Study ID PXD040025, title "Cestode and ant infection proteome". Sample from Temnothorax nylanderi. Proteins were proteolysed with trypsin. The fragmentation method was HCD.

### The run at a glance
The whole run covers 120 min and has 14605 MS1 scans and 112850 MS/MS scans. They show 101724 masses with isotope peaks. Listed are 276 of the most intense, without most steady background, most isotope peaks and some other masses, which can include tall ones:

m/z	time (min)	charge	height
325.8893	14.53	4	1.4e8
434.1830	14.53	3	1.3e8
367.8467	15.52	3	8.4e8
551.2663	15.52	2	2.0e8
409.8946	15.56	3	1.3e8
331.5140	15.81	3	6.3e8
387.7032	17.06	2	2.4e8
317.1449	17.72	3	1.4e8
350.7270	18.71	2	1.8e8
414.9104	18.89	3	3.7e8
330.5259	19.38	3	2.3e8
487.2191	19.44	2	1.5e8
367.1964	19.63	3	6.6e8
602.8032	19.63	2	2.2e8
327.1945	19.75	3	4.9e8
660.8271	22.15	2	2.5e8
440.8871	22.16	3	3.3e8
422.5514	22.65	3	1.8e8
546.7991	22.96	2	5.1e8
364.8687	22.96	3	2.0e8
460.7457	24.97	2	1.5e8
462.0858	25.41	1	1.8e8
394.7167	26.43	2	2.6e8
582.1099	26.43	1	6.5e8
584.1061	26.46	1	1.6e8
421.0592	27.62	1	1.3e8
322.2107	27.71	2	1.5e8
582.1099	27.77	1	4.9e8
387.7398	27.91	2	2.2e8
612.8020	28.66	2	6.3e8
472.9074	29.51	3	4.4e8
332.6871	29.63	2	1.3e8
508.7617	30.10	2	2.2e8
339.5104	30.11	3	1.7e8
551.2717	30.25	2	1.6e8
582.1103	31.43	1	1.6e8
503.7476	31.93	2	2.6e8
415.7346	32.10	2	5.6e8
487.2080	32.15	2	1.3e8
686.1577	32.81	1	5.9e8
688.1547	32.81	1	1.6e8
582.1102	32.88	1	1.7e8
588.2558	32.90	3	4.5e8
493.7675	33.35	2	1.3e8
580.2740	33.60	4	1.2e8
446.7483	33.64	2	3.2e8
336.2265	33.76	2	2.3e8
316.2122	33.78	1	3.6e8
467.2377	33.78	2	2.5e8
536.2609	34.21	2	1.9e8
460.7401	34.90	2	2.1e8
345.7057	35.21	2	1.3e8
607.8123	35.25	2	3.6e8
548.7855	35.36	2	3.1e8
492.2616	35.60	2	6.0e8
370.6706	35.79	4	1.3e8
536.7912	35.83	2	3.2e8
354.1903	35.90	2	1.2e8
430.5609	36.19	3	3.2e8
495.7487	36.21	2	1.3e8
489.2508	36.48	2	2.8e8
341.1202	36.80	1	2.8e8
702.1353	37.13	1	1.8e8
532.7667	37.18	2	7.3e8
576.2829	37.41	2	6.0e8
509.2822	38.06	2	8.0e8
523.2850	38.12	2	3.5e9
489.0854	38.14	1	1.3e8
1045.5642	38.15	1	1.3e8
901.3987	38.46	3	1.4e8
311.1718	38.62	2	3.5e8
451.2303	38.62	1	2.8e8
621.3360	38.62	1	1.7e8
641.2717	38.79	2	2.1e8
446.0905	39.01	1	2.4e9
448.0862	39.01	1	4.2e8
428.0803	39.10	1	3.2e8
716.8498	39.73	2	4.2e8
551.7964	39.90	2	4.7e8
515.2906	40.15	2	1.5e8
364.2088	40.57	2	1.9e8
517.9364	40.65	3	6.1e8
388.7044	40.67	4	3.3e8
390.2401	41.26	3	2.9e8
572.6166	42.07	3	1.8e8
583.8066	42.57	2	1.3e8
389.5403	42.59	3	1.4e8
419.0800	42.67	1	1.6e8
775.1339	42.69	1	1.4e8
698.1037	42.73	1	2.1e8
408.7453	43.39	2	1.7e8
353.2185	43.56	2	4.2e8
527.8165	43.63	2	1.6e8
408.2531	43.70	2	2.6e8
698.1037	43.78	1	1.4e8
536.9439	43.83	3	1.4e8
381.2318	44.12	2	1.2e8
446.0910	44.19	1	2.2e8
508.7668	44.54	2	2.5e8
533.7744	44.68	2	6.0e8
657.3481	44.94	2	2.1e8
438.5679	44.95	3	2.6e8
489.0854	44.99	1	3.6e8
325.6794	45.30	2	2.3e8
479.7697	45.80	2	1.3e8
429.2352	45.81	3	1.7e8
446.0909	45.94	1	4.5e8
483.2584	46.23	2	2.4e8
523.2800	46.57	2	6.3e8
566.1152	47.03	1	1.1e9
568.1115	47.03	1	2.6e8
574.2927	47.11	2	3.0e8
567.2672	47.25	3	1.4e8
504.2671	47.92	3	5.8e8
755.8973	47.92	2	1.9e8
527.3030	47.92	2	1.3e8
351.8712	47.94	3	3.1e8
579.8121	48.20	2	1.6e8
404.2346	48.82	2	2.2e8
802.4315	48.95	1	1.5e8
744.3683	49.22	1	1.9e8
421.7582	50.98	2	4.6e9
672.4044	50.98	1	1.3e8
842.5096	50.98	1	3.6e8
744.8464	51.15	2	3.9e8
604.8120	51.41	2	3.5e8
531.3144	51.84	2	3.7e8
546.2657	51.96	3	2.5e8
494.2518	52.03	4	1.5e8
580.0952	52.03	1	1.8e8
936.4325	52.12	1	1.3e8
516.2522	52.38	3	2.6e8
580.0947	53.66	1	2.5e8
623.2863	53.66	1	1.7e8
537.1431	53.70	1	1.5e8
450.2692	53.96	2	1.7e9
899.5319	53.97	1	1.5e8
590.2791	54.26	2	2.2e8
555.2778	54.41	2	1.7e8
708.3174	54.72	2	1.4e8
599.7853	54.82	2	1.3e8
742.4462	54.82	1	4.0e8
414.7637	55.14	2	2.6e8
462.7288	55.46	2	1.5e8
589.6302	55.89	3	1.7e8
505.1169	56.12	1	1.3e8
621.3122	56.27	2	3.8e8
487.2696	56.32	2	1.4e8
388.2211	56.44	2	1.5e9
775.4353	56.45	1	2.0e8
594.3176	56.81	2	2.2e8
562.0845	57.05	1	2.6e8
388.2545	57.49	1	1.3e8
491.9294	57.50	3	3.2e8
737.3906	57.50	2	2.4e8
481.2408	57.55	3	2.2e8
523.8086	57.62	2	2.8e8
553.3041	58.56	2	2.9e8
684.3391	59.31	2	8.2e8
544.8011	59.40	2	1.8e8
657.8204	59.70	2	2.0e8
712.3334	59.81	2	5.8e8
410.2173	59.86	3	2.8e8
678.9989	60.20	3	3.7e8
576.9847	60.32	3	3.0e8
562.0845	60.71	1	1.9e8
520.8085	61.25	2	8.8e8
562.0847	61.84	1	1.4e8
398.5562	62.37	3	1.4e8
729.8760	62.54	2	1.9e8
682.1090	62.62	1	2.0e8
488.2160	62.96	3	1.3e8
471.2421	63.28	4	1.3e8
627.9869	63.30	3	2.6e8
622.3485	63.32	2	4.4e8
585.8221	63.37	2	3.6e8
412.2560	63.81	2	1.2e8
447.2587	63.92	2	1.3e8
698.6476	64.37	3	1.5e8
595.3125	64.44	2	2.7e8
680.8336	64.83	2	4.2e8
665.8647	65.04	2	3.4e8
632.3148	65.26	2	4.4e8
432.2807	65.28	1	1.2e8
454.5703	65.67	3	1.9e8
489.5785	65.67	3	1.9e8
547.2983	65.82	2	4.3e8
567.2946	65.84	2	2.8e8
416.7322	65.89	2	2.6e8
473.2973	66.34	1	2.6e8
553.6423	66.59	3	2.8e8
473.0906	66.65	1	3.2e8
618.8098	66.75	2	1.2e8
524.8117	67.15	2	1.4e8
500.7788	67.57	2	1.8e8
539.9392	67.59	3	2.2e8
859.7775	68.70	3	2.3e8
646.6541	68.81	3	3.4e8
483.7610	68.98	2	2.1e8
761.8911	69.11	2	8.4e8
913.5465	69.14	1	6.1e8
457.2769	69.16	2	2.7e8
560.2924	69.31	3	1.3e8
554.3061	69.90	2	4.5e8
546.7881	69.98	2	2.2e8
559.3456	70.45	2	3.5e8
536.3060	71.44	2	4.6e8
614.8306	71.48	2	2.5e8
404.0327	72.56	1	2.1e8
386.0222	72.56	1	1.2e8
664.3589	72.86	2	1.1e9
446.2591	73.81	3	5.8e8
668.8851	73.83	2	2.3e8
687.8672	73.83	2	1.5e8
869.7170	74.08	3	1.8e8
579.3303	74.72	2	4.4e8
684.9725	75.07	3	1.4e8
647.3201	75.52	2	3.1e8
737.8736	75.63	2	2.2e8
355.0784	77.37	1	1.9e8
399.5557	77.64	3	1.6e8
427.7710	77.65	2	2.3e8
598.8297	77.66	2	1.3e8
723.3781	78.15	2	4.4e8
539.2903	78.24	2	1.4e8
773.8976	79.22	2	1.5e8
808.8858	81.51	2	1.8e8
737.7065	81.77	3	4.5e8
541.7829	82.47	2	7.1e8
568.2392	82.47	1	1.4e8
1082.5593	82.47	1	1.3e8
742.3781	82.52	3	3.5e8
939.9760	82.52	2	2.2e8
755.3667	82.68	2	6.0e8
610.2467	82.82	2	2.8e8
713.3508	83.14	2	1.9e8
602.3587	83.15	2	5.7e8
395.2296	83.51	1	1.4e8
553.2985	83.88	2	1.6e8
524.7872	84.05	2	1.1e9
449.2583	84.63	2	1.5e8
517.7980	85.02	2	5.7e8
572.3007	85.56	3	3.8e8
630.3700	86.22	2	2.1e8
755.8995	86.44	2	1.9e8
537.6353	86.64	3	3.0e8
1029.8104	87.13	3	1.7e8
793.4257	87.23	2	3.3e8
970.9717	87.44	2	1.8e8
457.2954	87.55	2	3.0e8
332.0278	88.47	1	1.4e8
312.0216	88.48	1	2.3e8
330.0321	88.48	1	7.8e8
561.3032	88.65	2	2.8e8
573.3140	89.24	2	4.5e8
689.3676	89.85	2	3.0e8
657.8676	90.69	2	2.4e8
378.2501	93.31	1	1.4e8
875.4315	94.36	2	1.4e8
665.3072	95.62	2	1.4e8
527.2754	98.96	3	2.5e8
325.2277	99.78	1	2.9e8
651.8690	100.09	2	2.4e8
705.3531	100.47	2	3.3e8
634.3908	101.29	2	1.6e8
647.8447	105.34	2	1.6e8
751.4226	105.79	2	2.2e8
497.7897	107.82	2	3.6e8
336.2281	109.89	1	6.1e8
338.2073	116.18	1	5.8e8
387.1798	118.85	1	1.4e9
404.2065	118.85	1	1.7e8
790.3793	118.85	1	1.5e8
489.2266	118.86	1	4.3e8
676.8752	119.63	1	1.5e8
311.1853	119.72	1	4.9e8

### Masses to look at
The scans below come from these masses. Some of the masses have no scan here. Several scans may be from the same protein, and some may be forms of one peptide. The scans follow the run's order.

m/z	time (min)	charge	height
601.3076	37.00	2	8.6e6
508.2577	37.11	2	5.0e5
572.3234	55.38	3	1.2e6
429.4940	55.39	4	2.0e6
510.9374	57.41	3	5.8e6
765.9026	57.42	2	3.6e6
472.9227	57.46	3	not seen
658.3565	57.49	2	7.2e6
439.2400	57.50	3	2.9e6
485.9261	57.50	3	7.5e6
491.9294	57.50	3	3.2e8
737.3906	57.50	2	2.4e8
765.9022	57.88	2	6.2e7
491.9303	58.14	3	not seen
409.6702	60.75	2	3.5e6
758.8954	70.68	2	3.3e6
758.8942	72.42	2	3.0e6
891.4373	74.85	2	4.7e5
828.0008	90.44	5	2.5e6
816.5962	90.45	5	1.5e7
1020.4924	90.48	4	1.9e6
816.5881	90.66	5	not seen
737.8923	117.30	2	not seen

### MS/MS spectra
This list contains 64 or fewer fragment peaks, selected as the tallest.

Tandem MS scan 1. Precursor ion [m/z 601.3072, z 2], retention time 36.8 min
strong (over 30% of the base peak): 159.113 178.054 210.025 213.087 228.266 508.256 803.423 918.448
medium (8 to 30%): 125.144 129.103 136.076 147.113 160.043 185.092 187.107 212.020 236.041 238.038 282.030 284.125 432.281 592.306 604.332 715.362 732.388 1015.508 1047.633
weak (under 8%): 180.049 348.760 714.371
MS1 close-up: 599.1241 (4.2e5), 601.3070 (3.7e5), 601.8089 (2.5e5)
Fragment ions: 147.113 y1, 432.281 y4, 604.332 y6, 732.388 y7, 803.423 y8, 918.448 y9, 1015.508 y10, 508.256 y10++, 187.107 b2, 129.103 y1-H2O, 714.371 y7-H2O, 715.362 y7-NH3, 159.113 a2, 592.306 precursor-H2O++, 185.092 internal-PD-CO, 213.087 internal-PD, 284.125 internal-PDA
Interpretation: SVPDAQGDATLK - confident
Protein: Apolipophorins (DBV15_00558, A0A4S2KSG0, Temnothorax longispinosus)

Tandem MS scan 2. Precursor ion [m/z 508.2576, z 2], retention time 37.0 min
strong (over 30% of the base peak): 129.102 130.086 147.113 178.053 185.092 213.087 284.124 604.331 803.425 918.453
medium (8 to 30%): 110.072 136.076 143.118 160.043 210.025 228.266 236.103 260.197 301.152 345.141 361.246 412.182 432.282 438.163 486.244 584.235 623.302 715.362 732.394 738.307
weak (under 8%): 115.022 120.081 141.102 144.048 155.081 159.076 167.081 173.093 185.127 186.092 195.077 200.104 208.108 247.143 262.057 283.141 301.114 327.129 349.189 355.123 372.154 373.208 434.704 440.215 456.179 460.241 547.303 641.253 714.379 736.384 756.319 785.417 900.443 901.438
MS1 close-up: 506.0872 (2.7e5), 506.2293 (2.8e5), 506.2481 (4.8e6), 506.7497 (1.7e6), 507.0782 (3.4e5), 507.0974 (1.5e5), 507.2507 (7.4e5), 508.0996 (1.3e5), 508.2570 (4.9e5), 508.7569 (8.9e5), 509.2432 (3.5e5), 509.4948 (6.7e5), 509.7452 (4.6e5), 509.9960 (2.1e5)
Against scan 1, the neutral mass is about 186.10 Da lighter. Shared peaks include scan 1's y1, y4, y6, y7, y8 and y9.
Fragment ions: 147.113 y1, 260.197 y2, 361.246 y3, 432.282 y4, 547.303 y5, 604.331 y6, 732.394 y7, 803.425 y8, 918.453 y9, 213.087 b2, 284.124 b3, 412.182 b4, 584.235 b6, 756.319 b8, 129.102 y1-H2O, 130.086 y1-NH3, 714.379 y7-H2O, 715.362 y7-NH3, 785.417 y8-H2O, 900.443 y9-H2O, 195.077 b2-H2O, 738.307 b8-H2O, 185.092 a2, 155.081 internal-AT-H2O, 173.093 internal-AT, 200.104 internal-AQ, 301.114 internal-QGD, 345.141 internal-GDAT, 372.154 internal-DAQG
Interpretation: PDAQGDATLK - confident
Protein: Apolipophorins (DBV15_00558, A0A4S2KSG0, Temnothorax longispinosus)

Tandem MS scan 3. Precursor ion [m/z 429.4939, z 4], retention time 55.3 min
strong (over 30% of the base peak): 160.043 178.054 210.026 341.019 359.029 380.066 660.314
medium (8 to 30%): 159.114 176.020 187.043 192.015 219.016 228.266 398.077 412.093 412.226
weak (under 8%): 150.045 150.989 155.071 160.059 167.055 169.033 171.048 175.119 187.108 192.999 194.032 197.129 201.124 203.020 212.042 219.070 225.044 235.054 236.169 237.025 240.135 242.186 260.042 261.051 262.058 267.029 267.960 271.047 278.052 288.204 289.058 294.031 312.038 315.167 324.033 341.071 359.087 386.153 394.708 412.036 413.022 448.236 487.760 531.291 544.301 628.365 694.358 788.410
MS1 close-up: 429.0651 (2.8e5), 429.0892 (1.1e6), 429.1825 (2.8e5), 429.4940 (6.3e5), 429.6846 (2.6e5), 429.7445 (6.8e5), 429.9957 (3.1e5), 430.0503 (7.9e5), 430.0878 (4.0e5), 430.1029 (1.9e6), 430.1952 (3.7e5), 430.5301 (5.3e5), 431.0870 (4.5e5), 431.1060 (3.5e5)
Fragment ions: 175.119 y1, 288.204 y2, 448.236 y3, 660.314 y5, 788.410 y6, 394.708 y6++, 487.760 y8++, 544.301 y9++, 242.186 b2, 628.365 b6
Interpretation: LKGTVELSVKPDC[Carbamidomethyl]IR - fairly confident
Protein: Apolipophorins (DBV15_00558, A0A4S2KSG0, Temnothorax longispinosus)

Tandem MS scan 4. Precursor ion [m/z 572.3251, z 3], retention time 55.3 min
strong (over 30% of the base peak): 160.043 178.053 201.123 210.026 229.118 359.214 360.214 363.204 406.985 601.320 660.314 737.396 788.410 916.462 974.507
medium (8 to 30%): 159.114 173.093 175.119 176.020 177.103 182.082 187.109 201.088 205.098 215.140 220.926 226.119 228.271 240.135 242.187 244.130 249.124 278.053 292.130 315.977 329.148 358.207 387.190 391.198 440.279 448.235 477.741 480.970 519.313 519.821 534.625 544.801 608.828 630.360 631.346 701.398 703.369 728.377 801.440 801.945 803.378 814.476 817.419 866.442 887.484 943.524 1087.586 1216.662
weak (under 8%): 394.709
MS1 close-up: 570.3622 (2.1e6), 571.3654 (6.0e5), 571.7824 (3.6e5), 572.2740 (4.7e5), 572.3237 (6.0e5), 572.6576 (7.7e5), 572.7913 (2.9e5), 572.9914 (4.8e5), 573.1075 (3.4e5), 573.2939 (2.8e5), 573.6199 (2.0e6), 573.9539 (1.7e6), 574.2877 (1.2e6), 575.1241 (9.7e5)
The same neutral mass as scan 3, in a different charge state and at about the same time. The peaks in common include that scan's b2, y1, y3, y5, y6 and y6++.
Fragment ions: 175.119 y1, 448.235 y3, 660.314 y5, 788.410 y6, 394.709 y6++, 887.484 y7, 974.507 y8, 1087.586 y9, 608.828 y10++, 737.396 y13++, 801.440 y14++, 534.625 y14+++, 242.187 b2, 387.190 internal-GTVE, 801.945 y14++ M+1
Interpretation: LKGTVELSVKPDC[Carbamidomethyl]IR - confident
Protein: Apolipophorins (DBV15_00558, A0A4S2KSG0, Temnothorax longispinosus)

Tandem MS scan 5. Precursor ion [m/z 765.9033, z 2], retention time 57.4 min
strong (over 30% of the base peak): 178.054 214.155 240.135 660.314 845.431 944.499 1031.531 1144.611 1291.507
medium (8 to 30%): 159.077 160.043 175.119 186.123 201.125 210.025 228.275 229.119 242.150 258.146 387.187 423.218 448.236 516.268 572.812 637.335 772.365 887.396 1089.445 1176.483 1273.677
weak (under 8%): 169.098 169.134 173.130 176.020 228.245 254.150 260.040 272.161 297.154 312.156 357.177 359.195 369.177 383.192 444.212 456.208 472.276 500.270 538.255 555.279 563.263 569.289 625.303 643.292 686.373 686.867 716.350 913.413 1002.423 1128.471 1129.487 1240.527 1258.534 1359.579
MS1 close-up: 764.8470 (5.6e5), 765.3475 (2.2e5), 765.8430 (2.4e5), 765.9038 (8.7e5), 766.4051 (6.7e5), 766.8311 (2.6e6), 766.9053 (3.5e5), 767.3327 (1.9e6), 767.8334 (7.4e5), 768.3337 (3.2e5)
Relative to scan 3, this peptide measures about 184.15 Da lighter. The peaks in common include scan 3's y1, y3 and y5.
Fragment ions: 175.119 y1, 448.236 y3, 563.263 y4, 660.314 y5, 845.431 y6, 423.218 y6++, 944.499 y7, 1031.531 y8, 516.268 y8++, 1144.611 y9, 572.812 y9++, 637.335 y10++, 686.867 y11++, 159.077 b2, 258.146 b3, 387.187 b4, 500.270 b5, 686.373 b7, 643.292 y5-NH3, 240.135 b3-H2O, 369.177 b4-H2O, 569.289 b6-H2O, 359.195 a4, 472.276 a5, 173.130 internal-TV-CO, 201.125 internal-TV, 229.119 internal-VE
Interpretation: GTVELSVK[Carbamidomethyl]PDC[Carbamidomethyl]IR - fairly confident
Protein: Apolipophorins (DBV15_00558, A0A4S2KSG0, Temnothorax longispinosus)

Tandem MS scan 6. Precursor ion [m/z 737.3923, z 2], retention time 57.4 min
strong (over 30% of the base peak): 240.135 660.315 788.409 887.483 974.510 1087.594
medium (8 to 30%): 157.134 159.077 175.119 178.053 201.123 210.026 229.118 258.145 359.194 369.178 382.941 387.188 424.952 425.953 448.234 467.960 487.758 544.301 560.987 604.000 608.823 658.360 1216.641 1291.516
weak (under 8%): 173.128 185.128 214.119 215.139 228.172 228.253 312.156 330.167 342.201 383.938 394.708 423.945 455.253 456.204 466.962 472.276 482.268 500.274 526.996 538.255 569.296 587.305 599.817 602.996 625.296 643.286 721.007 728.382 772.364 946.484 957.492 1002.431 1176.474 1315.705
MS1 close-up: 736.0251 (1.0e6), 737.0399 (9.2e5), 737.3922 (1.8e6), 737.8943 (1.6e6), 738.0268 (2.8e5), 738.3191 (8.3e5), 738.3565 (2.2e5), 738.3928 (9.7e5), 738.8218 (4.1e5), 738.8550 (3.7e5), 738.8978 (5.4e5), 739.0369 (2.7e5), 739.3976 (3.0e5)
Compared with scan 5, the neutral mass is about 57.02 Da lighter. The peaks in common include that scan's b2, b3, b4, b5, y1, y3 and y5. Moved by the same mass, divided by the ion's charge: scan 5's y6 to 788.409, y6++ to 394.708, y7 to 887.483, y8 to 974.510, y8++ to 487.758.
Fragment ions: 175.119 y1, 448.234 y3, 660.315 y5, 788.409 y6, 394.708 y6++, 887.483 y7, 974.510 y8, 487.758 y8++, 1087.594 y9, 544.301 y9++, 1216.641 y10, 608.823 y10++, 1315.705 y11, 658.360 y11++, 159.077 b2, 258.145 b3, 387.188 b4, 500.274 b5, 587.305 b6, 643.286 y5-NH3, 957.492 y8-NH3, 599.817 y10-H2O++, 240.135 b3-H2O, 369.178 b4-H2O, 569.296 b6-H2O, 359.194 a4, 472.276 a5, 728.382 precursor-H2O++, 173.128 internal-TV-CO, 201.123 internal-TV, 228.172 internal-VK, 229.118 internal-VE, 312.156 internal-TVE-H2O, 330.167 internal-TVE, 342.201 internal-VEL
Interpretation: GTVELSVKPDC[Carbamidomethyl]IR - confident
Protein: Apolipophorins (DBV15_00558, A0A4S2KSG0, Temnothorax longispinosus)

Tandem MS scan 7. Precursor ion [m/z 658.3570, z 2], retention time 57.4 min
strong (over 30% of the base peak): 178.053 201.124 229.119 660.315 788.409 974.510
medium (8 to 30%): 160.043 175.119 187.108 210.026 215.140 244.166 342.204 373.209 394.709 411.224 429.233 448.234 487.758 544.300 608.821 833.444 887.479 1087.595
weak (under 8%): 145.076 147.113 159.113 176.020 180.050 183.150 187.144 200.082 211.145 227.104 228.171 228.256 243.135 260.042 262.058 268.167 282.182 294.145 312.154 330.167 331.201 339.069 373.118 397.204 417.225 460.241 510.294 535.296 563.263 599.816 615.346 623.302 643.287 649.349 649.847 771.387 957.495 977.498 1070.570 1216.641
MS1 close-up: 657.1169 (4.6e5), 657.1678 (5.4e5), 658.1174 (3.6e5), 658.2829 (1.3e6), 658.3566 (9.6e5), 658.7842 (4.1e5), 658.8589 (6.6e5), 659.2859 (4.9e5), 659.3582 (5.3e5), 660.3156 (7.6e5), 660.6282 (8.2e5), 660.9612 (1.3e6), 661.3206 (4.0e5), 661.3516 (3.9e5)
Against scan 6, the neutral mass is about 158.07 Da lighter. The two peak together, so the shorter may have broken off the longer in the ion source. Shared peaks include that scan's y6++, y7, y8, y8++, y9, y9++, y10 and y10++. Shifted by that mass: that scan's b4 to 229.119 (b2 here), b5 to 342.204 (b3 here), b6 to 429.233 (b4 here).
Fragment ions: 175.119 y1, 448.234 y3, 563.263 y4, 660.315 y5, 788.409 y6, 394.709 y6++, 887.479 y7, 974.510 y8, 487.758 y8++, 1087.595 y9, 544.300 y9++, 1216.641 y10, 608.821 y10++, 229.119 b2, 342.204 b3, 429.233 b4, 643.287 y5-NH3, 771.387 y6-NH3, 1070.570 y9-NH3, 535.296 y9-H2O++, 599.816 y10-H2O++, 411.224 b4-H2O, 510.294 b5-H2O, 201.124 a2, 649.349 precursor-H2O++, 649.847 precursor-NH3++, 159.113 internal-SV-CO, 187.108 internal-SV, 215.140 internal-EL-CO, 228.171 internal-VK, 243.135 internal-EL, 312.154 internal-ELS-H2O, 330.167 internal-ELS, 373.118 internal-PDC[Carbamidomethyl]
Interpretation: VELSVKPDC[Carbamidomethyl]IR - confident
Protein: Apolipophorins (DBV15_00558, A0A4S2KSG0, Temnothorax longispinosus)

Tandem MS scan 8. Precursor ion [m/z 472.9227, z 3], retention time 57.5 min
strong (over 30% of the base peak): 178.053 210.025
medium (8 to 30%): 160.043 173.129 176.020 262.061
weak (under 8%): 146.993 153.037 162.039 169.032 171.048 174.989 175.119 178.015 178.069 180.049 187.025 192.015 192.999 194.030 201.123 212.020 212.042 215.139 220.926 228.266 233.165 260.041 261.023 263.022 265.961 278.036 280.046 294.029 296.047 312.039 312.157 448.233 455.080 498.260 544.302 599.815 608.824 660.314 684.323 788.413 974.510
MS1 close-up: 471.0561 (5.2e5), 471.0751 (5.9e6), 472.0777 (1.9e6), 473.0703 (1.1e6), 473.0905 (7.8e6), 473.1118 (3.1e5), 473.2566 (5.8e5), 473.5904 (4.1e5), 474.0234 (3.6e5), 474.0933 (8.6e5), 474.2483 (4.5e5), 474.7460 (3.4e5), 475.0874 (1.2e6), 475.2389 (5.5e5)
Against scan 6, this peptide measures about 57.02 Da lighter. Recurring here: scan 6's y1, y3, y5, y6, y8, y9++ and y10++. Moved by the same mass: that scan's b3 to 201.123 (b2 here).
Fragment ions: 175.119 y1, 448.233 y3, 660.314 y5, 788.413 y6, 974.510 y8, 544.302 y9++, 608.824 y10++, 201.123 b2, 599.815 y10-H2O++, 312.157 b3-H2O, 173.129 a2
Interpretation: TVELSVKPDC[Carbamidomethyl]IR - fairly confident
Protein: Apolipophorins (DBV15_00558, A0A4S2KSG0, Temnothorax longispinosus)

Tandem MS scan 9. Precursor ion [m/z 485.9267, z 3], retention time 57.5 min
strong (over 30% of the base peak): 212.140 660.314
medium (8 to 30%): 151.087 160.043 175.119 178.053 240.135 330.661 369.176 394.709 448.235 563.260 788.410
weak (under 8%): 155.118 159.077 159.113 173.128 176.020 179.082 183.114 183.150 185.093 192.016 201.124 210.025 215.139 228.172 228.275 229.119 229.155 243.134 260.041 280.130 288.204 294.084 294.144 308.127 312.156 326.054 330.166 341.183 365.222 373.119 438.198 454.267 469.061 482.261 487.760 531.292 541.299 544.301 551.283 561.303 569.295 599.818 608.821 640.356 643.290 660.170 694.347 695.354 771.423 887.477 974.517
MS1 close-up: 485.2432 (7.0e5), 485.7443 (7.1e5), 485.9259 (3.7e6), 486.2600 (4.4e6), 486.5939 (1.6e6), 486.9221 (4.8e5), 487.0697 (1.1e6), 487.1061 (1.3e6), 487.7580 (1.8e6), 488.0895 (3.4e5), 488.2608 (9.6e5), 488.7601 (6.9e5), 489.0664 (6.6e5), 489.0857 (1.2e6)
Compared with scan 6, the neutral mass is about 18.01 Da lighter. Shared peaks include that scan's y3, y5, y6, y6++, y7, y8, y8++ and y9++. Moved by the same mass, divided by the ion's charge: scan 6's b4 to 369.176, b5 to 482.261, b6 to 569.295, y10++ to 599.818.
Fragment ions: 175.119 y1, 288.204 y2, 448.235 y3, 563.260 y4, 660.314 y5, 330.661 y5++, 788.410 y6, 394.709 y6++, 887.477 y7, 974.517 y8, 487.760 y8++, 544.301 y9++, 599.818 y10++, 159.077 b2, 369.176 b4, 482.261 b5, 569.295 b6, 643.290 y5-NH3, 240.135 b3-H2O, 551.283 b6-H2O, 341.183 a4, 454.267 a5, 541.299 a6, 173.128 internal-TV-CO, 183.114 internal-TV-H2O, 201.124 internal-TV, 228.172 internal-VK, 294.144 internal-TVE[Dehydrated]-H2O, 312.156 internal-TVE[Dehydrated], 373.119 internal-PDC[Carbamidomethyl]
Interpretation: GTVE[Dehydrated]LSVKPDC[Carbamidomethyl]IR - leaning; GT[Dehydrated]VELSVKPDC[Carbamidomethyl]IR - doubtful
These differ only in where the modification sits.
Protein: Apolipophorins (DBV15_00558, A0A4S2KSG0, Temnothorax longispinosus)

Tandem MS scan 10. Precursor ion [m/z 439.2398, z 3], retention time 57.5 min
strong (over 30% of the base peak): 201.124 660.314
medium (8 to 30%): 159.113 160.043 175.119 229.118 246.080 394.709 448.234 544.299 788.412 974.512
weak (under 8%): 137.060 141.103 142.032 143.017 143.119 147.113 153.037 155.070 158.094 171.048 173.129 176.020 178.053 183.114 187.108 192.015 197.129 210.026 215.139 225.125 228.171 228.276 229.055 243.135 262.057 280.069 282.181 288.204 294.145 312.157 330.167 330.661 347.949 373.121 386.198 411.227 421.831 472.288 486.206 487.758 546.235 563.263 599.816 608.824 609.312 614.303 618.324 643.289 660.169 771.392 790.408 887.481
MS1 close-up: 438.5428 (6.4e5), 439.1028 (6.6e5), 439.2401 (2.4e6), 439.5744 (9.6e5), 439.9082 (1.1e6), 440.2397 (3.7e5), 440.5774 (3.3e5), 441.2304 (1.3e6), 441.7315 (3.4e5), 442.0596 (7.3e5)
Same neutral mass as scan 7, in a different charge state and at about the same time. The peaks in common include scan 7's y5, y6, y6++, y7, y8, y8++, y9++ and y10++.
Fragment ions: 175.119 y1, 288.204 y2, 448.234 y3, 563.263 y4, 660.314 y5, 330.661 y5++, 788.412 y6, 394.709 y6++, 887.481 y7, 974.512 y8, 487.758 y8++, 544.299 y9++, 608.824 y10++, 229.118 b2, 158.094 y1-NH3, 546.235 y4-NH3, 643.289 y5-NH3, 386.198 y6-NH3++, 599.816 y10-H2O++, 411.227 b4-H2O, 201.124 a2, 159.113 internal-SV-CO, 187.108 internal-SV, 215.139 internal-EL-CO, 225.125 internal-EL-H2O, 228.171 internal-VK, 243.135 internal-EL, 312.157 internal-ELS-H2O, 330.167 internal-ELS, 373.121 internal-PDC[Carbamidomethyl], 486.206 internal-PDC[Carbamidomethyl]I
Interpretation: VELSVKPDC[Carbamidomethyl]IR - confident
Protein: Apolipophorins (DBV15_00558, A0A4S2KSG0, Temnothorax longispinosus)

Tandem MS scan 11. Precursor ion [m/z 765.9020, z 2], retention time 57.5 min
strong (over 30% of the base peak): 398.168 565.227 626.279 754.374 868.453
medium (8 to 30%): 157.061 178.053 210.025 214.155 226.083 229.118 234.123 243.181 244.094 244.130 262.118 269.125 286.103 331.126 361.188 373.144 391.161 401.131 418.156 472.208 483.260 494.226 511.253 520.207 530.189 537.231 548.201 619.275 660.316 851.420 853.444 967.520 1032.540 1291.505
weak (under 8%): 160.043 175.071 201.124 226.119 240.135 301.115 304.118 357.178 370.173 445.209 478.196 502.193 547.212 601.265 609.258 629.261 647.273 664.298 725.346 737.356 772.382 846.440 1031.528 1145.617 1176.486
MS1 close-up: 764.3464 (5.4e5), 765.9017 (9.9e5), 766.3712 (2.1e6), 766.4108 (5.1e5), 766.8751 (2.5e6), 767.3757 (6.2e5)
Fragment ions: 660.316 y5, 1031.528 y8, 240.135 b3-H2O
Interpretation: GTVELSVK[Carbamidomethyl]PDC[Carbamidomethyl]IR - doubtful
Protein: Apolipophorins (DBV15_00558, A0A4S2KSG0, Temnothorax longispinosus), if the peptide is right

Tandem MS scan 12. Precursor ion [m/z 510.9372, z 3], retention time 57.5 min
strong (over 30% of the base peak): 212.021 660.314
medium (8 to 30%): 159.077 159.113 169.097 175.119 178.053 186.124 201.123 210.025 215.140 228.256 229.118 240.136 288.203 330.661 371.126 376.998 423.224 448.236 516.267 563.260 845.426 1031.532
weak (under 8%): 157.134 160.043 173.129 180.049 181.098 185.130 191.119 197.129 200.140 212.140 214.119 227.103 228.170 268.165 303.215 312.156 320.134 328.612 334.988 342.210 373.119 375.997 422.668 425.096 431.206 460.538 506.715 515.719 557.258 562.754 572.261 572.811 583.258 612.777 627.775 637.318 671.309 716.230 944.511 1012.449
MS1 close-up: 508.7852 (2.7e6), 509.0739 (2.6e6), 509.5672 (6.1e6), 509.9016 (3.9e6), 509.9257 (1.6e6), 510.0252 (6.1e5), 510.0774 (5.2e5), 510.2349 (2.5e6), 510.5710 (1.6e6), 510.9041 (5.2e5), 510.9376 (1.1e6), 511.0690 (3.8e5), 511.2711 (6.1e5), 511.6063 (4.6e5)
Same neutral mass as scan 5, at another charge and at about the same time. The peaks in common include that scan's y4, y5, y6, y6++, y7, y8, y8++ and y9++.
Fragment ions: 175.119 y1, 288.203 y2, 448.236 y3, 563.260 y4, 660.314 y5, 330.661 y5++, 845.426 y6, 423.224 y6++, 944.511 y7, 1031.532 y8, 516.267 y8++, 572.811 y9++, 159.077 b2, 431.206 y3-NH3, 240.136 b3-H2O, 173.129 internal-TV-CO, 201.123 internal-TV, 229.118 internal-VE, 373.119 internal-PDC[Carbamidomethyl]
Interpretation: GTVELSVK[Carbamidomethyl]PDC[Carbamidomethyl]IR - fairly confident
Protein: Apolipophorins (DBV15_00558, A0A4S2KSG0, Temnothorax longispinosus)

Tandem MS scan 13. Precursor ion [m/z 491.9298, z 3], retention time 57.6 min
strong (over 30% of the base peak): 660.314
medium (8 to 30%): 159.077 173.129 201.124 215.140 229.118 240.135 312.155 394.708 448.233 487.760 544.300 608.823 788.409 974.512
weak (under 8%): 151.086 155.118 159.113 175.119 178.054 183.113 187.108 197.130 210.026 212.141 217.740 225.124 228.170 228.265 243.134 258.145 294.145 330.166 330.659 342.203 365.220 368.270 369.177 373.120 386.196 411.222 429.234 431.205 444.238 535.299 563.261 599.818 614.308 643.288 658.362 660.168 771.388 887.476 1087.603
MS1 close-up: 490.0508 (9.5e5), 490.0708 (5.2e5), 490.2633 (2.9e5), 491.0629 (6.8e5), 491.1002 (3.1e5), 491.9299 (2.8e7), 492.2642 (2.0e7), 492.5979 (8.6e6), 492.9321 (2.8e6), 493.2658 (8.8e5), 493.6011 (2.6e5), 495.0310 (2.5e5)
Same neutral mass as scan 6, in a different charge state and at about the same time. Shared peaks include scan 6's y6++, y7, y8, y8++, y9, y9++, y10++ and y11++.
Fragment ions: 175.119 y1, 448.233 y3, 563.261 y4, 660.314 y5, 330.659 y5++, 788.409 y6, 394.708 y6++, 887.476 y7, 444.238 y7++, 974.512 y8, 487.760 y8++, 1087.603 y9, 544.300 y9++, 608.823 y10++, 658.362 y11++, 159.077 b2, 258.145 b3, 431.205 y3-NH3, 643.288 y5-NH3, 771.388 y6-NH3, 386.196 y6-NH3++, 535.299 y9-H2O++, 599.818 y10-H2O++, 240.135 b3-H2O, 369.177 b4-H2O, 159.113 internal-SV-CO, 173.129 internal-TV-CO, 183.113 internal-TV-H2O, 187.108 internal-SV, 201.124 internal-TV, 215.140 internal-EL-CO, 225.124 internal-EL-H2O, 228.170 internal-VK, 229.118 internal-VE, 243.134 internal-EL, 312.155 internal-TVE-H2O, 330.166 internal-TVE, 342.203 internal-VEL, 373.120 internal-PDC[Carbamidomethyl], 429.234 internal-VELS
Interpretation: GTVELSVKPDC[Carbamidomethyl]IR - confident
Protein: Apolipophorins (DBV15_00558, A0A4S2KSG0, Temnothorax longispinosus)

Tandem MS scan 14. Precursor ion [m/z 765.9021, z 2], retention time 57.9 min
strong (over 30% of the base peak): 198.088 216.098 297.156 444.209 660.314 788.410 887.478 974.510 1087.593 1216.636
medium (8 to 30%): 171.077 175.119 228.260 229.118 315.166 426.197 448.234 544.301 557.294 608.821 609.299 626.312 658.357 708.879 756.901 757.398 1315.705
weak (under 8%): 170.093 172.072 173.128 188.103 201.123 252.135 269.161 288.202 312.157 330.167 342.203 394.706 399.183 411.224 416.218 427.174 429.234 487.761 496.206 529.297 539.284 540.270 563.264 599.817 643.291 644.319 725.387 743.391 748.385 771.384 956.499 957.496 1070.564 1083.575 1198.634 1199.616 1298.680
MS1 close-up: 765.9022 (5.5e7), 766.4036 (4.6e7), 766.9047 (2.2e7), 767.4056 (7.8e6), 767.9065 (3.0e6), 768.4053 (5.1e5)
The same neutral mass as scan 12, in a different charge state and at about the same time. A modification may sit on another residue here, which would move the fragments between the two sites. The peaks in common include that scan's y1, y2, y3, y4 and y5.
Fragment ions: 175.119 y1, 288.202 y2, 448.234 y3, 563.264 y4, 660.314 y5, 788.410 y6, 394.706 y6++, 887.478 y7, 974.510 y8, 487.761 y8++, 1087.593 y9, 544.301 y9++, 1216.636 y10, 608.821 y10++, 1315.705 y11, 658.357 y11++, 708.879 y12++, 216.098 b2, 315.166 b3, 444.209 b4, 557.294 b5, 644.319 b6, 743.391 b7, 1083.575 b10, 643.291 y5-NH3, 771.384 y6-NH3, 956.499 y8-H2O, 1070.564 y9-NH3, 1198.634 y10-H2O, 1199.616 y10-NH3, 599.817 y10-H2O++, 1298.680 y11-NH3, 198.088 b2-H2O, 297.156 b3-H2O, 426.197 b4-H2O, 539.284 b5-H2O, 626.312 b6-H2O, 725.387 b7-H2O, 188.103 a2, 416.218 a4, 529.297 a5, 756.901 precursor-H2O++, 173.128 internal-TV-CO, 201.123 internal-TV, 229.118 internal-VE, 312.157 internal-TVE-H2O, 330.167 internal-TVE, 342.203 internal-VEL, 429.234 internal-VELS, 757.398 precursor-H2O++ M+1
Interpretation: [Carbamidomethyl]-GTVELSVKPDC[Carbamidomethyl]IR - leaning
Protein: Apolipophorins (DBV15_00558, A0A4S2KSG0, Temnothorax longispinosus), if the peptide is right

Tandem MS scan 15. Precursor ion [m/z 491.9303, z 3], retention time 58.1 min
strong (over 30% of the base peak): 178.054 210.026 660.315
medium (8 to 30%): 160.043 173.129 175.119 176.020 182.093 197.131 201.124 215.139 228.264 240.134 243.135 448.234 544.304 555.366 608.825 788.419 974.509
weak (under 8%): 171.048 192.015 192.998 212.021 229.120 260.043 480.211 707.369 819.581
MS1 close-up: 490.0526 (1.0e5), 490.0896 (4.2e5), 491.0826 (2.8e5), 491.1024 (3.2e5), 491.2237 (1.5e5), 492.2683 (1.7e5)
Same neutral mass as scan 6, in a different charge state. Recurring here: that scan's y1, y3, y5, y6, y8, y9++ and y10++.
Fragment ions: 175.119 y1, 448.234 y3, 660.315 y5, 788.419 y6, 974.509 y8, 544.304 y9++, 608.825 y10++, 240.134 b3-H2O
Interpretation: GTVELSVKPDC[Carbamidomethyl]IR - confident
Protein: Apolipophorins (DBV15_00558, A0A4S2KSG0, Temnothorax longispinosus)

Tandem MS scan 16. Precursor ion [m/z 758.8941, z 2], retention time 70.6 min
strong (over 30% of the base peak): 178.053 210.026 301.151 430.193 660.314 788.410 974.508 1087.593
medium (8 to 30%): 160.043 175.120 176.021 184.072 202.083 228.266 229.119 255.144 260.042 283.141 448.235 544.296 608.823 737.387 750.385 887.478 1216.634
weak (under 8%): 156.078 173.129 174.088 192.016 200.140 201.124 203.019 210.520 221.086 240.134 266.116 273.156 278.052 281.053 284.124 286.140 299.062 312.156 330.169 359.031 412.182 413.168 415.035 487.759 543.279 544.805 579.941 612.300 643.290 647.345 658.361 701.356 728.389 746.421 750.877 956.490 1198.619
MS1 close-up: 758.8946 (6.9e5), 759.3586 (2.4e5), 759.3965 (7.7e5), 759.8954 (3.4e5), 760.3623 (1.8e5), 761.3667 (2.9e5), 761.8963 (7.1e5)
Relative to scan 12, the neutral mass is about 14.02 Da lighter. The peaks in common include scan 12's y1, y3 and y5.
Fragment ions: 175.120 y1, 448.235 y3, 660.314 y5, 788.410 y6, 887.478 y7, 974.508 y8, 487.759 y8++, 1087.593 y9, 544.296 y9++, 1216.634 y10, 608.823 y10++, 658.361 y11++, 202.083 b2, 301.151 b3, 430.193 b4, 543.279 b5, 643.290 y5-NH3, 1198.619 y10-H2O, 184.072 b2-H2O, 283.141 b3-H2O, 412.182 b4-H2O, 612.300 b6-H2O, 174.088 a2, 273.156 a3, 750.385 precursor-NH3++, 173.129 internal-TV-CO, 201.124 internal-TV, 229.119 internal-VE, 312.156 internal-TVE-H2O, 330.169 internal-TVE
Interpretation: [Carbamyl]-GTVELSVKPDC[Carbamidomethyl]IR - tentative
Protein: Apolipophorins (DBV15_00558, A0A4S2KSG0, Temnothorax longispinosus), if the peptide is right

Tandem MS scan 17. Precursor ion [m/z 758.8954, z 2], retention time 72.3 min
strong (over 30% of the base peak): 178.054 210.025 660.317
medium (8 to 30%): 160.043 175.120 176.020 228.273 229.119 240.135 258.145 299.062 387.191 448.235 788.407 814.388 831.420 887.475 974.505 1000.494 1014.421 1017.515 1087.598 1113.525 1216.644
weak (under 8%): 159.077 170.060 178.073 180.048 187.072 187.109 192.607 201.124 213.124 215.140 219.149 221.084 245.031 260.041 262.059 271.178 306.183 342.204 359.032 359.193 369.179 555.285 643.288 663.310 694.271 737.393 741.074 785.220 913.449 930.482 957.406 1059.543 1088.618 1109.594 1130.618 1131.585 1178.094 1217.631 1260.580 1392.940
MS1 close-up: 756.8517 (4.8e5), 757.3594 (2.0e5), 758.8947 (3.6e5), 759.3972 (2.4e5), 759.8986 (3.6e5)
Compared with scan 12, the neutral mass is about 14.01 Da lighter. Shared peaks include that scan's b2, y1, y3 and y5. Shifted by that mass: scan 12's y6 to 831.420, y7 to 930.482, y8 to 1017.515.
Fragment ions: 175.120 y1, 448.235 y3, 660.317 y5, 831.420 y6, 930.482 y7, 1017.515 y8, 1130.618 y9, 159.077 b2, 258.145 b3, 387.191 b4, 271.178 y2-NH3, 643.288 y5-NH3, 814.388 y6-NH3, 913.449 y7-NH3, 1000.494 y8-NH3, 240.135 b3-H2O, 369.179 b4-H2O, 359.193 a4, 342.204 internal-VEL
Interpretation: GTVELSVK[Carbamyl]PDC[Carbamidomethyl]IR - fairly confident
Protein: Apolipophorins (DBV15_00558, A0A4S2KSG0, Temnothorax longispinosus)

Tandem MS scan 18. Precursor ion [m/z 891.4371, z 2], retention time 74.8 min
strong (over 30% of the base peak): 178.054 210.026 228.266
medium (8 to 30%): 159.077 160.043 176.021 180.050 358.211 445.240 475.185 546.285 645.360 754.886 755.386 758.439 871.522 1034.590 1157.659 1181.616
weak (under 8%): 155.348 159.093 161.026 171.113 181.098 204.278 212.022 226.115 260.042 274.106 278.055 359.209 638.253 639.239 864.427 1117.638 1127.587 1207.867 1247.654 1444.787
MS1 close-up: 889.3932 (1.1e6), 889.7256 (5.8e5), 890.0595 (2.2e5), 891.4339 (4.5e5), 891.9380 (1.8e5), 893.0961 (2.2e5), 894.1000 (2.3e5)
Fragment ions: 358.211 y3, 445.240 y4, 546.285 y5, 645.360 y6, 758.439 y7, 871.522 y8, 1034.590 y9, 1181.616 y10, 754.886 y13++, 159.077 b2, 274.106 b3, 475.185 internal-PTEM[Oxidation], 638.253 internal-PTEM[Oxidation]Y, 755.386 y13++ M+1
Interpretation: SADPTEM[Oxidation]YLLVTSPNK - confident
Protein: a variant or close relative of Apolipophorins (DBV15_00558, A0A4S2KSG0, Temnothorax longispinosus)

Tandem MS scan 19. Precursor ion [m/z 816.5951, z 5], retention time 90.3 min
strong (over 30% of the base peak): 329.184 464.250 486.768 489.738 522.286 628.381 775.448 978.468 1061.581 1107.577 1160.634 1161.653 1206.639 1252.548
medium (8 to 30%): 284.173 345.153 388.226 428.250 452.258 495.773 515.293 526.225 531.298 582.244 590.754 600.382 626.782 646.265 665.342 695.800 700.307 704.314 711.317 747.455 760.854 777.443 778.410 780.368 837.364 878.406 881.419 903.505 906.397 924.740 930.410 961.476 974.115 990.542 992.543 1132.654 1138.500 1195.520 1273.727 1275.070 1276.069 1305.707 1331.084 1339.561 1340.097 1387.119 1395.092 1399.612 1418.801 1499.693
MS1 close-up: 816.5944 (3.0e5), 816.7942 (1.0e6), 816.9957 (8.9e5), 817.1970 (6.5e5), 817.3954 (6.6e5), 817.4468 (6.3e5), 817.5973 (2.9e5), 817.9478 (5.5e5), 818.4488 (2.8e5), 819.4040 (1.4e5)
Fragment ions: 284.173 y2, 665.342 y5, 780.368 y6, 881.419 y7, 978.468 y8, 489.738 y8++, 1138.500 y9, 1195.520 y10, 1252.548 y11, 626.782 y11++, 1399.612 y12, 700.307 y12++, 1275.070 y23++, 515.293 b5, 628.381 b6, 775.448 b7, 388.226 b7++, 903.505 b8, 452.258 b8++, 990.542 b9, 495.773 b9++, 1061.581 b10, 531.298 b10++, 1160.634 b11, 1273.727 b12, 1331.084 y24-NH3++, 1395.092 y25-NH3++, 486.768 b9-H2O++, 522.286 b10-H2O++, 600.382 a6, 747.455 a7, 1132.654 a11
Interpretation: RAVTSLFQSAVIQESGSTTHHEVDVFGGC[Carbamidomethyl]PTDFSFHK - confident
Protein: Apolipophorins (DBV15_00558, A0A4S2KSG0, Temnothorax longispinosus)

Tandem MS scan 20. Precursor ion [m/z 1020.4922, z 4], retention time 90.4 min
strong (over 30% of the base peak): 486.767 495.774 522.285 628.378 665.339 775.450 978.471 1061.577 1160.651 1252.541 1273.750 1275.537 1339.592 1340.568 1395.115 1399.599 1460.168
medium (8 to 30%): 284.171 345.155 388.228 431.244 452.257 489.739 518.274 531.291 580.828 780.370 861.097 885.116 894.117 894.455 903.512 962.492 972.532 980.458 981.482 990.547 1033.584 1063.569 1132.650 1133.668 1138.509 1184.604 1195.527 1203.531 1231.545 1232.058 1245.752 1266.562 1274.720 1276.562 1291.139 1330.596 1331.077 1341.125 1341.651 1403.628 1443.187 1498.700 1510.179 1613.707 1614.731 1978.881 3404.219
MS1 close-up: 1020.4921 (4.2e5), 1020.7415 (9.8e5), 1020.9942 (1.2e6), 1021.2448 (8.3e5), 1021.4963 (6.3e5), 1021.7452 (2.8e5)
The same neutral mass as scan 19, at another charge and at about the same time. Recurring here: scan 19's y5, y6, y8, y8++, y9, y10, y11 and y12.
Fragment ions: 284.171 y2, 431.244 y3, 518.274 y4, 665.339 y5, 780.370 y6, 978.471 y8, 489.739 y8++, 1138.509 y9, 1195.527 y10, 1252.541 y11, 1399.599 y12, 1498.700 y13, 1613.707 y14, 1978.881 y17, 1231.545 y22++, 1339.592 y24++, 1403.628 y25++, 1460.168 y26++, 628.378 b6, 775.450 b7, 388.228 b7++, 903.512 b8, 452.257 b8++, 990.547 b9, 495.774 b9++, 1061.577 b10, 531.291 b10++, 1160.651 b11, 580.828 b11++, 1273.750 b12, 1291.139 b24++, 861.097 b24+++, 894.117 b25+++, 1266.562 y23-NH3++, 1330.596 y24-H2O++, 1331.077 y24-NH3++, 1395.115 y25-NH3++, 972.532 b9-H2O, 486.767 b9-H2O++, 522.285 b10-H2O++, 1033.584 a10, 1132.650 a11, 894.455 b25+++ M+1
Interpretation: RAVTSLFQSAVIQESGSTTHHEVDVFGGC[Carbamidomethyl]PTDFSFHK - confident
Protein: Apolipophorins (DBV15_00558, A0A4S2KSG0, Temnothorax longispinosus)

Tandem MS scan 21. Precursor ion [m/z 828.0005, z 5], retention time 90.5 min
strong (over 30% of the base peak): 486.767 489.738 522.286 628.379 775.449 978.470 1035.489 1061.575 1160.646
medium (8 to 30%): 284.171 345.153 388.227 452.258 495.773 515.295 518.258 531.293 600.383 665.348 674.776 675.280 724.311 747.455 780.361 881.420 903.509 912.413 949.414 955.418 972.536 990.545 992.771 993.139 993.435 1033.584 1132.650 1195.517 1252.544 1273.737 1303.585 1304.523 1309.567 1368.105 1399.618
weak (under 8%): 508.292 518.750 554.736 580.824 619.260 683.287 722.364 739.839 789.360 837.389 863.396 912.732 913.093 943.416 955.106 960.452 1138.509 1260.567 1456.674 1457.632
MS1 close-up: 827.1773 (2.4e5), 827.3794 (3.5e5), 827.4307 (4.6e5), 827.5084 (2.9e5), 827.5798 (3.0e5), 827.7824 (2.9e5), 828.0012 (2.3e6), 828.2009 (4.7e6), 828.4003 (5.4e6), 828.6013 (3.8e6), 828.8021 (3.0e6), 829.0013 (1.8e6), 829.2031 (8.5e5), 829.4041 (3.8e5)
Fragment ions: 284.171 y2, 665.348 y5, 780.361 y6, 881.420 y7, 978.470 y8, 489.738 y8++, 1138.509 y9, 1195.517 y10, 1252.544 y11, 1399.618 y12, 1303.585 y23++, 1368.105 y24++, 912.413 y24+++, 992.771 y26+++, 515.295 b5, 628.379 b6, 775.449 b7, 388.227 b7++, 903.509 b8, 452.258 b8++, 990.545 b9, 495.773 b9++, 1061.575 b10, 531.293 b10++, 1160.646 b11, 580.824 b11++, 1273.737 b12, 863.396 y7-H2O, 960.452 y8-H2O, 972.536 b9-H2O, 486.767 b9-H2O++, 522.286 b10-H2O++, 600.383 a6, 747.455 a7, 1033.584 a10, 1132.650 a11
Interpretation: RAVTSLFQSAVIQESGSTTHH[Carbamidomethyl]EVDVFGGC[Carbamidomethyl]PTDFSFHK - doubtful; RAVTSLFQSAVIQESGSTTH[Carbamidomethyl]HEVDVFGGC[Carbamidomethyl]PTDFSFHK - doubtful; RAVTSLFQSAVIQESGSTTHHE[Carbamidomethyl]VDVFGGC[Carbamidomethyl]PTDFSFHK - doubtful
These differ only in where the modification sits.
Protein: Apolipophorins (DBV15_00558, A0A4S2KSG0, Temnothorax longispinosus), if the peptide is right

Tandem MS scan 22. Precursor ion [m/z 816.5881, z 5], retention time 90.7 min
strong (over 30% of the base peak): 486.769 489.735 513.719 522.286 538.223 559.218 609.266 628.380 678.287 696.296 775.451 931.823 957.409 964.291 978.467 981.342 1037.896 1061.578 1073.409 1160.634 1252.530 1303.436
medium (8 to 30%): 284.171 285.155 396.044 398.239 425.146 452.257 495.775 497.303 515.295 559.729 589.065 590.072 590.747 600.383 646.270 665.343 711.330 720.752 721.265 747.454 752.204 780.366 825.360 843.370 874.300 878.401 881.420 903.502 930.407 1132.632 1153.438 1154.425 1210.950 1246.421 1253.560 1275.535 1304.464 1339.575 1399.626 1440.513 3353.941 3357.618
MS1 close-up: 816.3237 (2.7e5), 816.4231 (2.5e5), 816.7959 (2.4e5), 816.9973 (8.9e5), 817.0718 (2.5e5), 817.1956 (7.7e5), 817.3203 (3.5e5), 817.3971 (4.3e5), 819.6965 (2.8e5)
The same precursor as scan 19 and at about the same time. The peaks in common include scan 19's y2, y5, y6, y7, y8, y8++, y11 and y12.
Fragment ions: 284.171 y2, 665.343 y5, 780.366 y6, 881.420 y7, 978.467 y8, 489.735 y8++, 1252.530 y11, 1399.626 y12, 1339.575 y24++, 515.295 b5, 628.380 b6, 775.451 b7, 903.502 b8, 452.257 b8++, 495.775 b9++, 1061.578 b10, 1160.634 b11, 486.769 b9-H2O++, 522.286 b10-H2O++, 600.383 a6, 747.454 a7
Interpretation: RAVTSLFQSAVIQESGSTTHHEVDVFGGC[Carbamidomethyl]PTDFSFHK - fairly confident
Protein: Apolipophorins (DBV15_00558, A0A4S2KSG0, Temnothorax longispinosus)

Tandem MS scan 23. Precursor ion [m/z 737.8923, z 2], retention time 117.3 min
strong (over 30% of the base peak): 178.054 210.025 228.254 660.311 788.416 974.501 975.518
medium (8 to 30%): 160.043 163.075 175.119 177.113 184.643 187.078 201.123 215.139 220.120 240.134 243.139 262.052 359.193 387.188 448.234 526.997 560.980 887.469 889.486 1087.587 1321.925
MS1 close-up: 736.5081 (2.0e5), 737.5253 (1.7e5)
Fragment ions: 175.119 y1, 448.234 y3, 660.311 y5, 788.416 y6, 887.469 y7, 974.501 y8, 1087.587 y9, 387.188 b4, 240.134 b3-H2O, 359.193 a4
Interpretation: GTVELSVKPDC[Carbamidomethyl]IR via the M+1 peak - confident
Protein: Apolipophorins (DBV15_00558, A0A4S2KSG0, Temnothorax longispinosus)

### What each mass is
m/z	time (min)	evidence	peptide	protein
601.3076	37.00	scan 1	SVPDAQGDATLK	Apolipophorins (A0A4S2KSG0)
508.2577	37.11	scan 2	PDAQGDATLK	Apolipophorins (A0A4S2KSG0)
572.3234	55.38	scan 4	LKGTVELSVKPDC[Carbamidomethyl]IR	Apolipophorins (A0A4S2KSG0)
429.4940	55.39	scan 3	LKGTVELSVKPDC[Carbamidomethyl]IR	Apolipophorins (A0A4S2KSG0)
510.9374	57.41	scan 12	GTVELSVK[Carbamidomethyl]PDC[Carbamidomethyl]IR	Apolipophorins (A0A4S2KSG0)
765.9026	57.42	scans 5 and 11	GTVELSVK[Carbamidomethyl]PDC[Carbamidomethyl]IR	Apolipophorins (A0A4S2KSG0)
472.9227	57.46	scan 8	TVELSVKPDC[Carbamidomethyl]IR	Apolipophorins (A0A4S2KSG0)
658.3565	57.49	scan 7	VELSVKPDC[Carbamidomethyl]IR	Apolipophorins (A0A4S2KSG0)
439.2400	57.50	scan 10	VELSVKPDC[Carbamidomethyl]IR	Apolipophorins (A0A4S2KSG0)
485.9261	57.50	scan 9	GTVE[Dehydrated]LSVKPDC[Carbamidomethyl]IR (site uncertain)	Apolipophorins (A0A4S2KSG0)
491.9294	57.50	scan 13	GTVELSVKPDC[Carbamidomethyl]IR	Apolipophorins (A0A4S2KSG0)
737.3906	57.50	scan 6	GTVELSVKPDC[Carbamidomethyl]IR	Apolipophorins (A0A4S2KSG0)
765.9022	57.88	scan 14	[Carbamidomethyl]-GTVELSVKPDC[Carbamidomethyl]IR (uncertain)	Apolipophorins (A0A4S2KSG0), if the peptide is right
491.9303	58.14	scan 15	GTVELSVKPDC[Carbamidomethyl]IR	Apolipophorins (A0A4S2KSG0)
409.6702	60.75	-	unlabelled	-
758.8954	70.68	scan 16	[Carbamyl]-GTVELSVKPDC[Carbamidomethyl]IR (uncertain)	Apolipophorins (A0A4S2KSG0), if the peptide is right
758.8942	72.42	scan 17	GTVELSVK[Carbamyl]PDC[Carbamidomethyl]IR	Apolipophorins (A0A4S2KSG0)
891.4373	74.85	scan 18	SADPTEM[Oxidation]YLLVTSPNK	a variant or close relative of Apolipophorins (A0A4S2KSG0)
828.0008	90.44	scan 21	RAVTSLFQSAVIQESGSTTHH[Carbamidomethyl]EVDVFGGC[Carbamidomethyl]PTDFSFHK (only a guess)	Apolipophorins (A0A4S2KSG0), if the peptide is right
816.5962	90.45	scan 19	RAVTSLFQSAVIQESGSTTHHEVDVFGGC[Carbamidomethyl]PTDFSFHK	Apolipophorins (A0A4S2KSG0)
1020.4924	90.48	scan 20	RAVTSLFQSAVIQESGSTTHHEVDVFGGC[Carbamidomethyl]PTDFSFHK	Apolipophorins (A0A4S2KSG0)
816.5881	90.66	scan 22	RAVTSLFQSAVIQESGSTTHHEVDVFGGC[Carbamidomethyl]PTDFSFHK	Apolipophorins (A0A4S2KSG0)
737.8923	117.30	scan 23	GTVELSVKPDC[Carbamidomethyl]IR via the M+1 peak	Apolipophorins (A0A4S2KSG0)

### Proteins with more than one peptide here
- Scans 1, 2, 3, 4, 5, 6, 7, 8, 9, 10, 12, 13, 15, 17, 18, 19, 20, 22 and 23: 8 peptides of Apolipophorins (DBV15_00558, A0A4S2KSG0, Temnothorax longispinosus) or of its close relatives. Scans 11, 14, 16 and 21 may belong here too.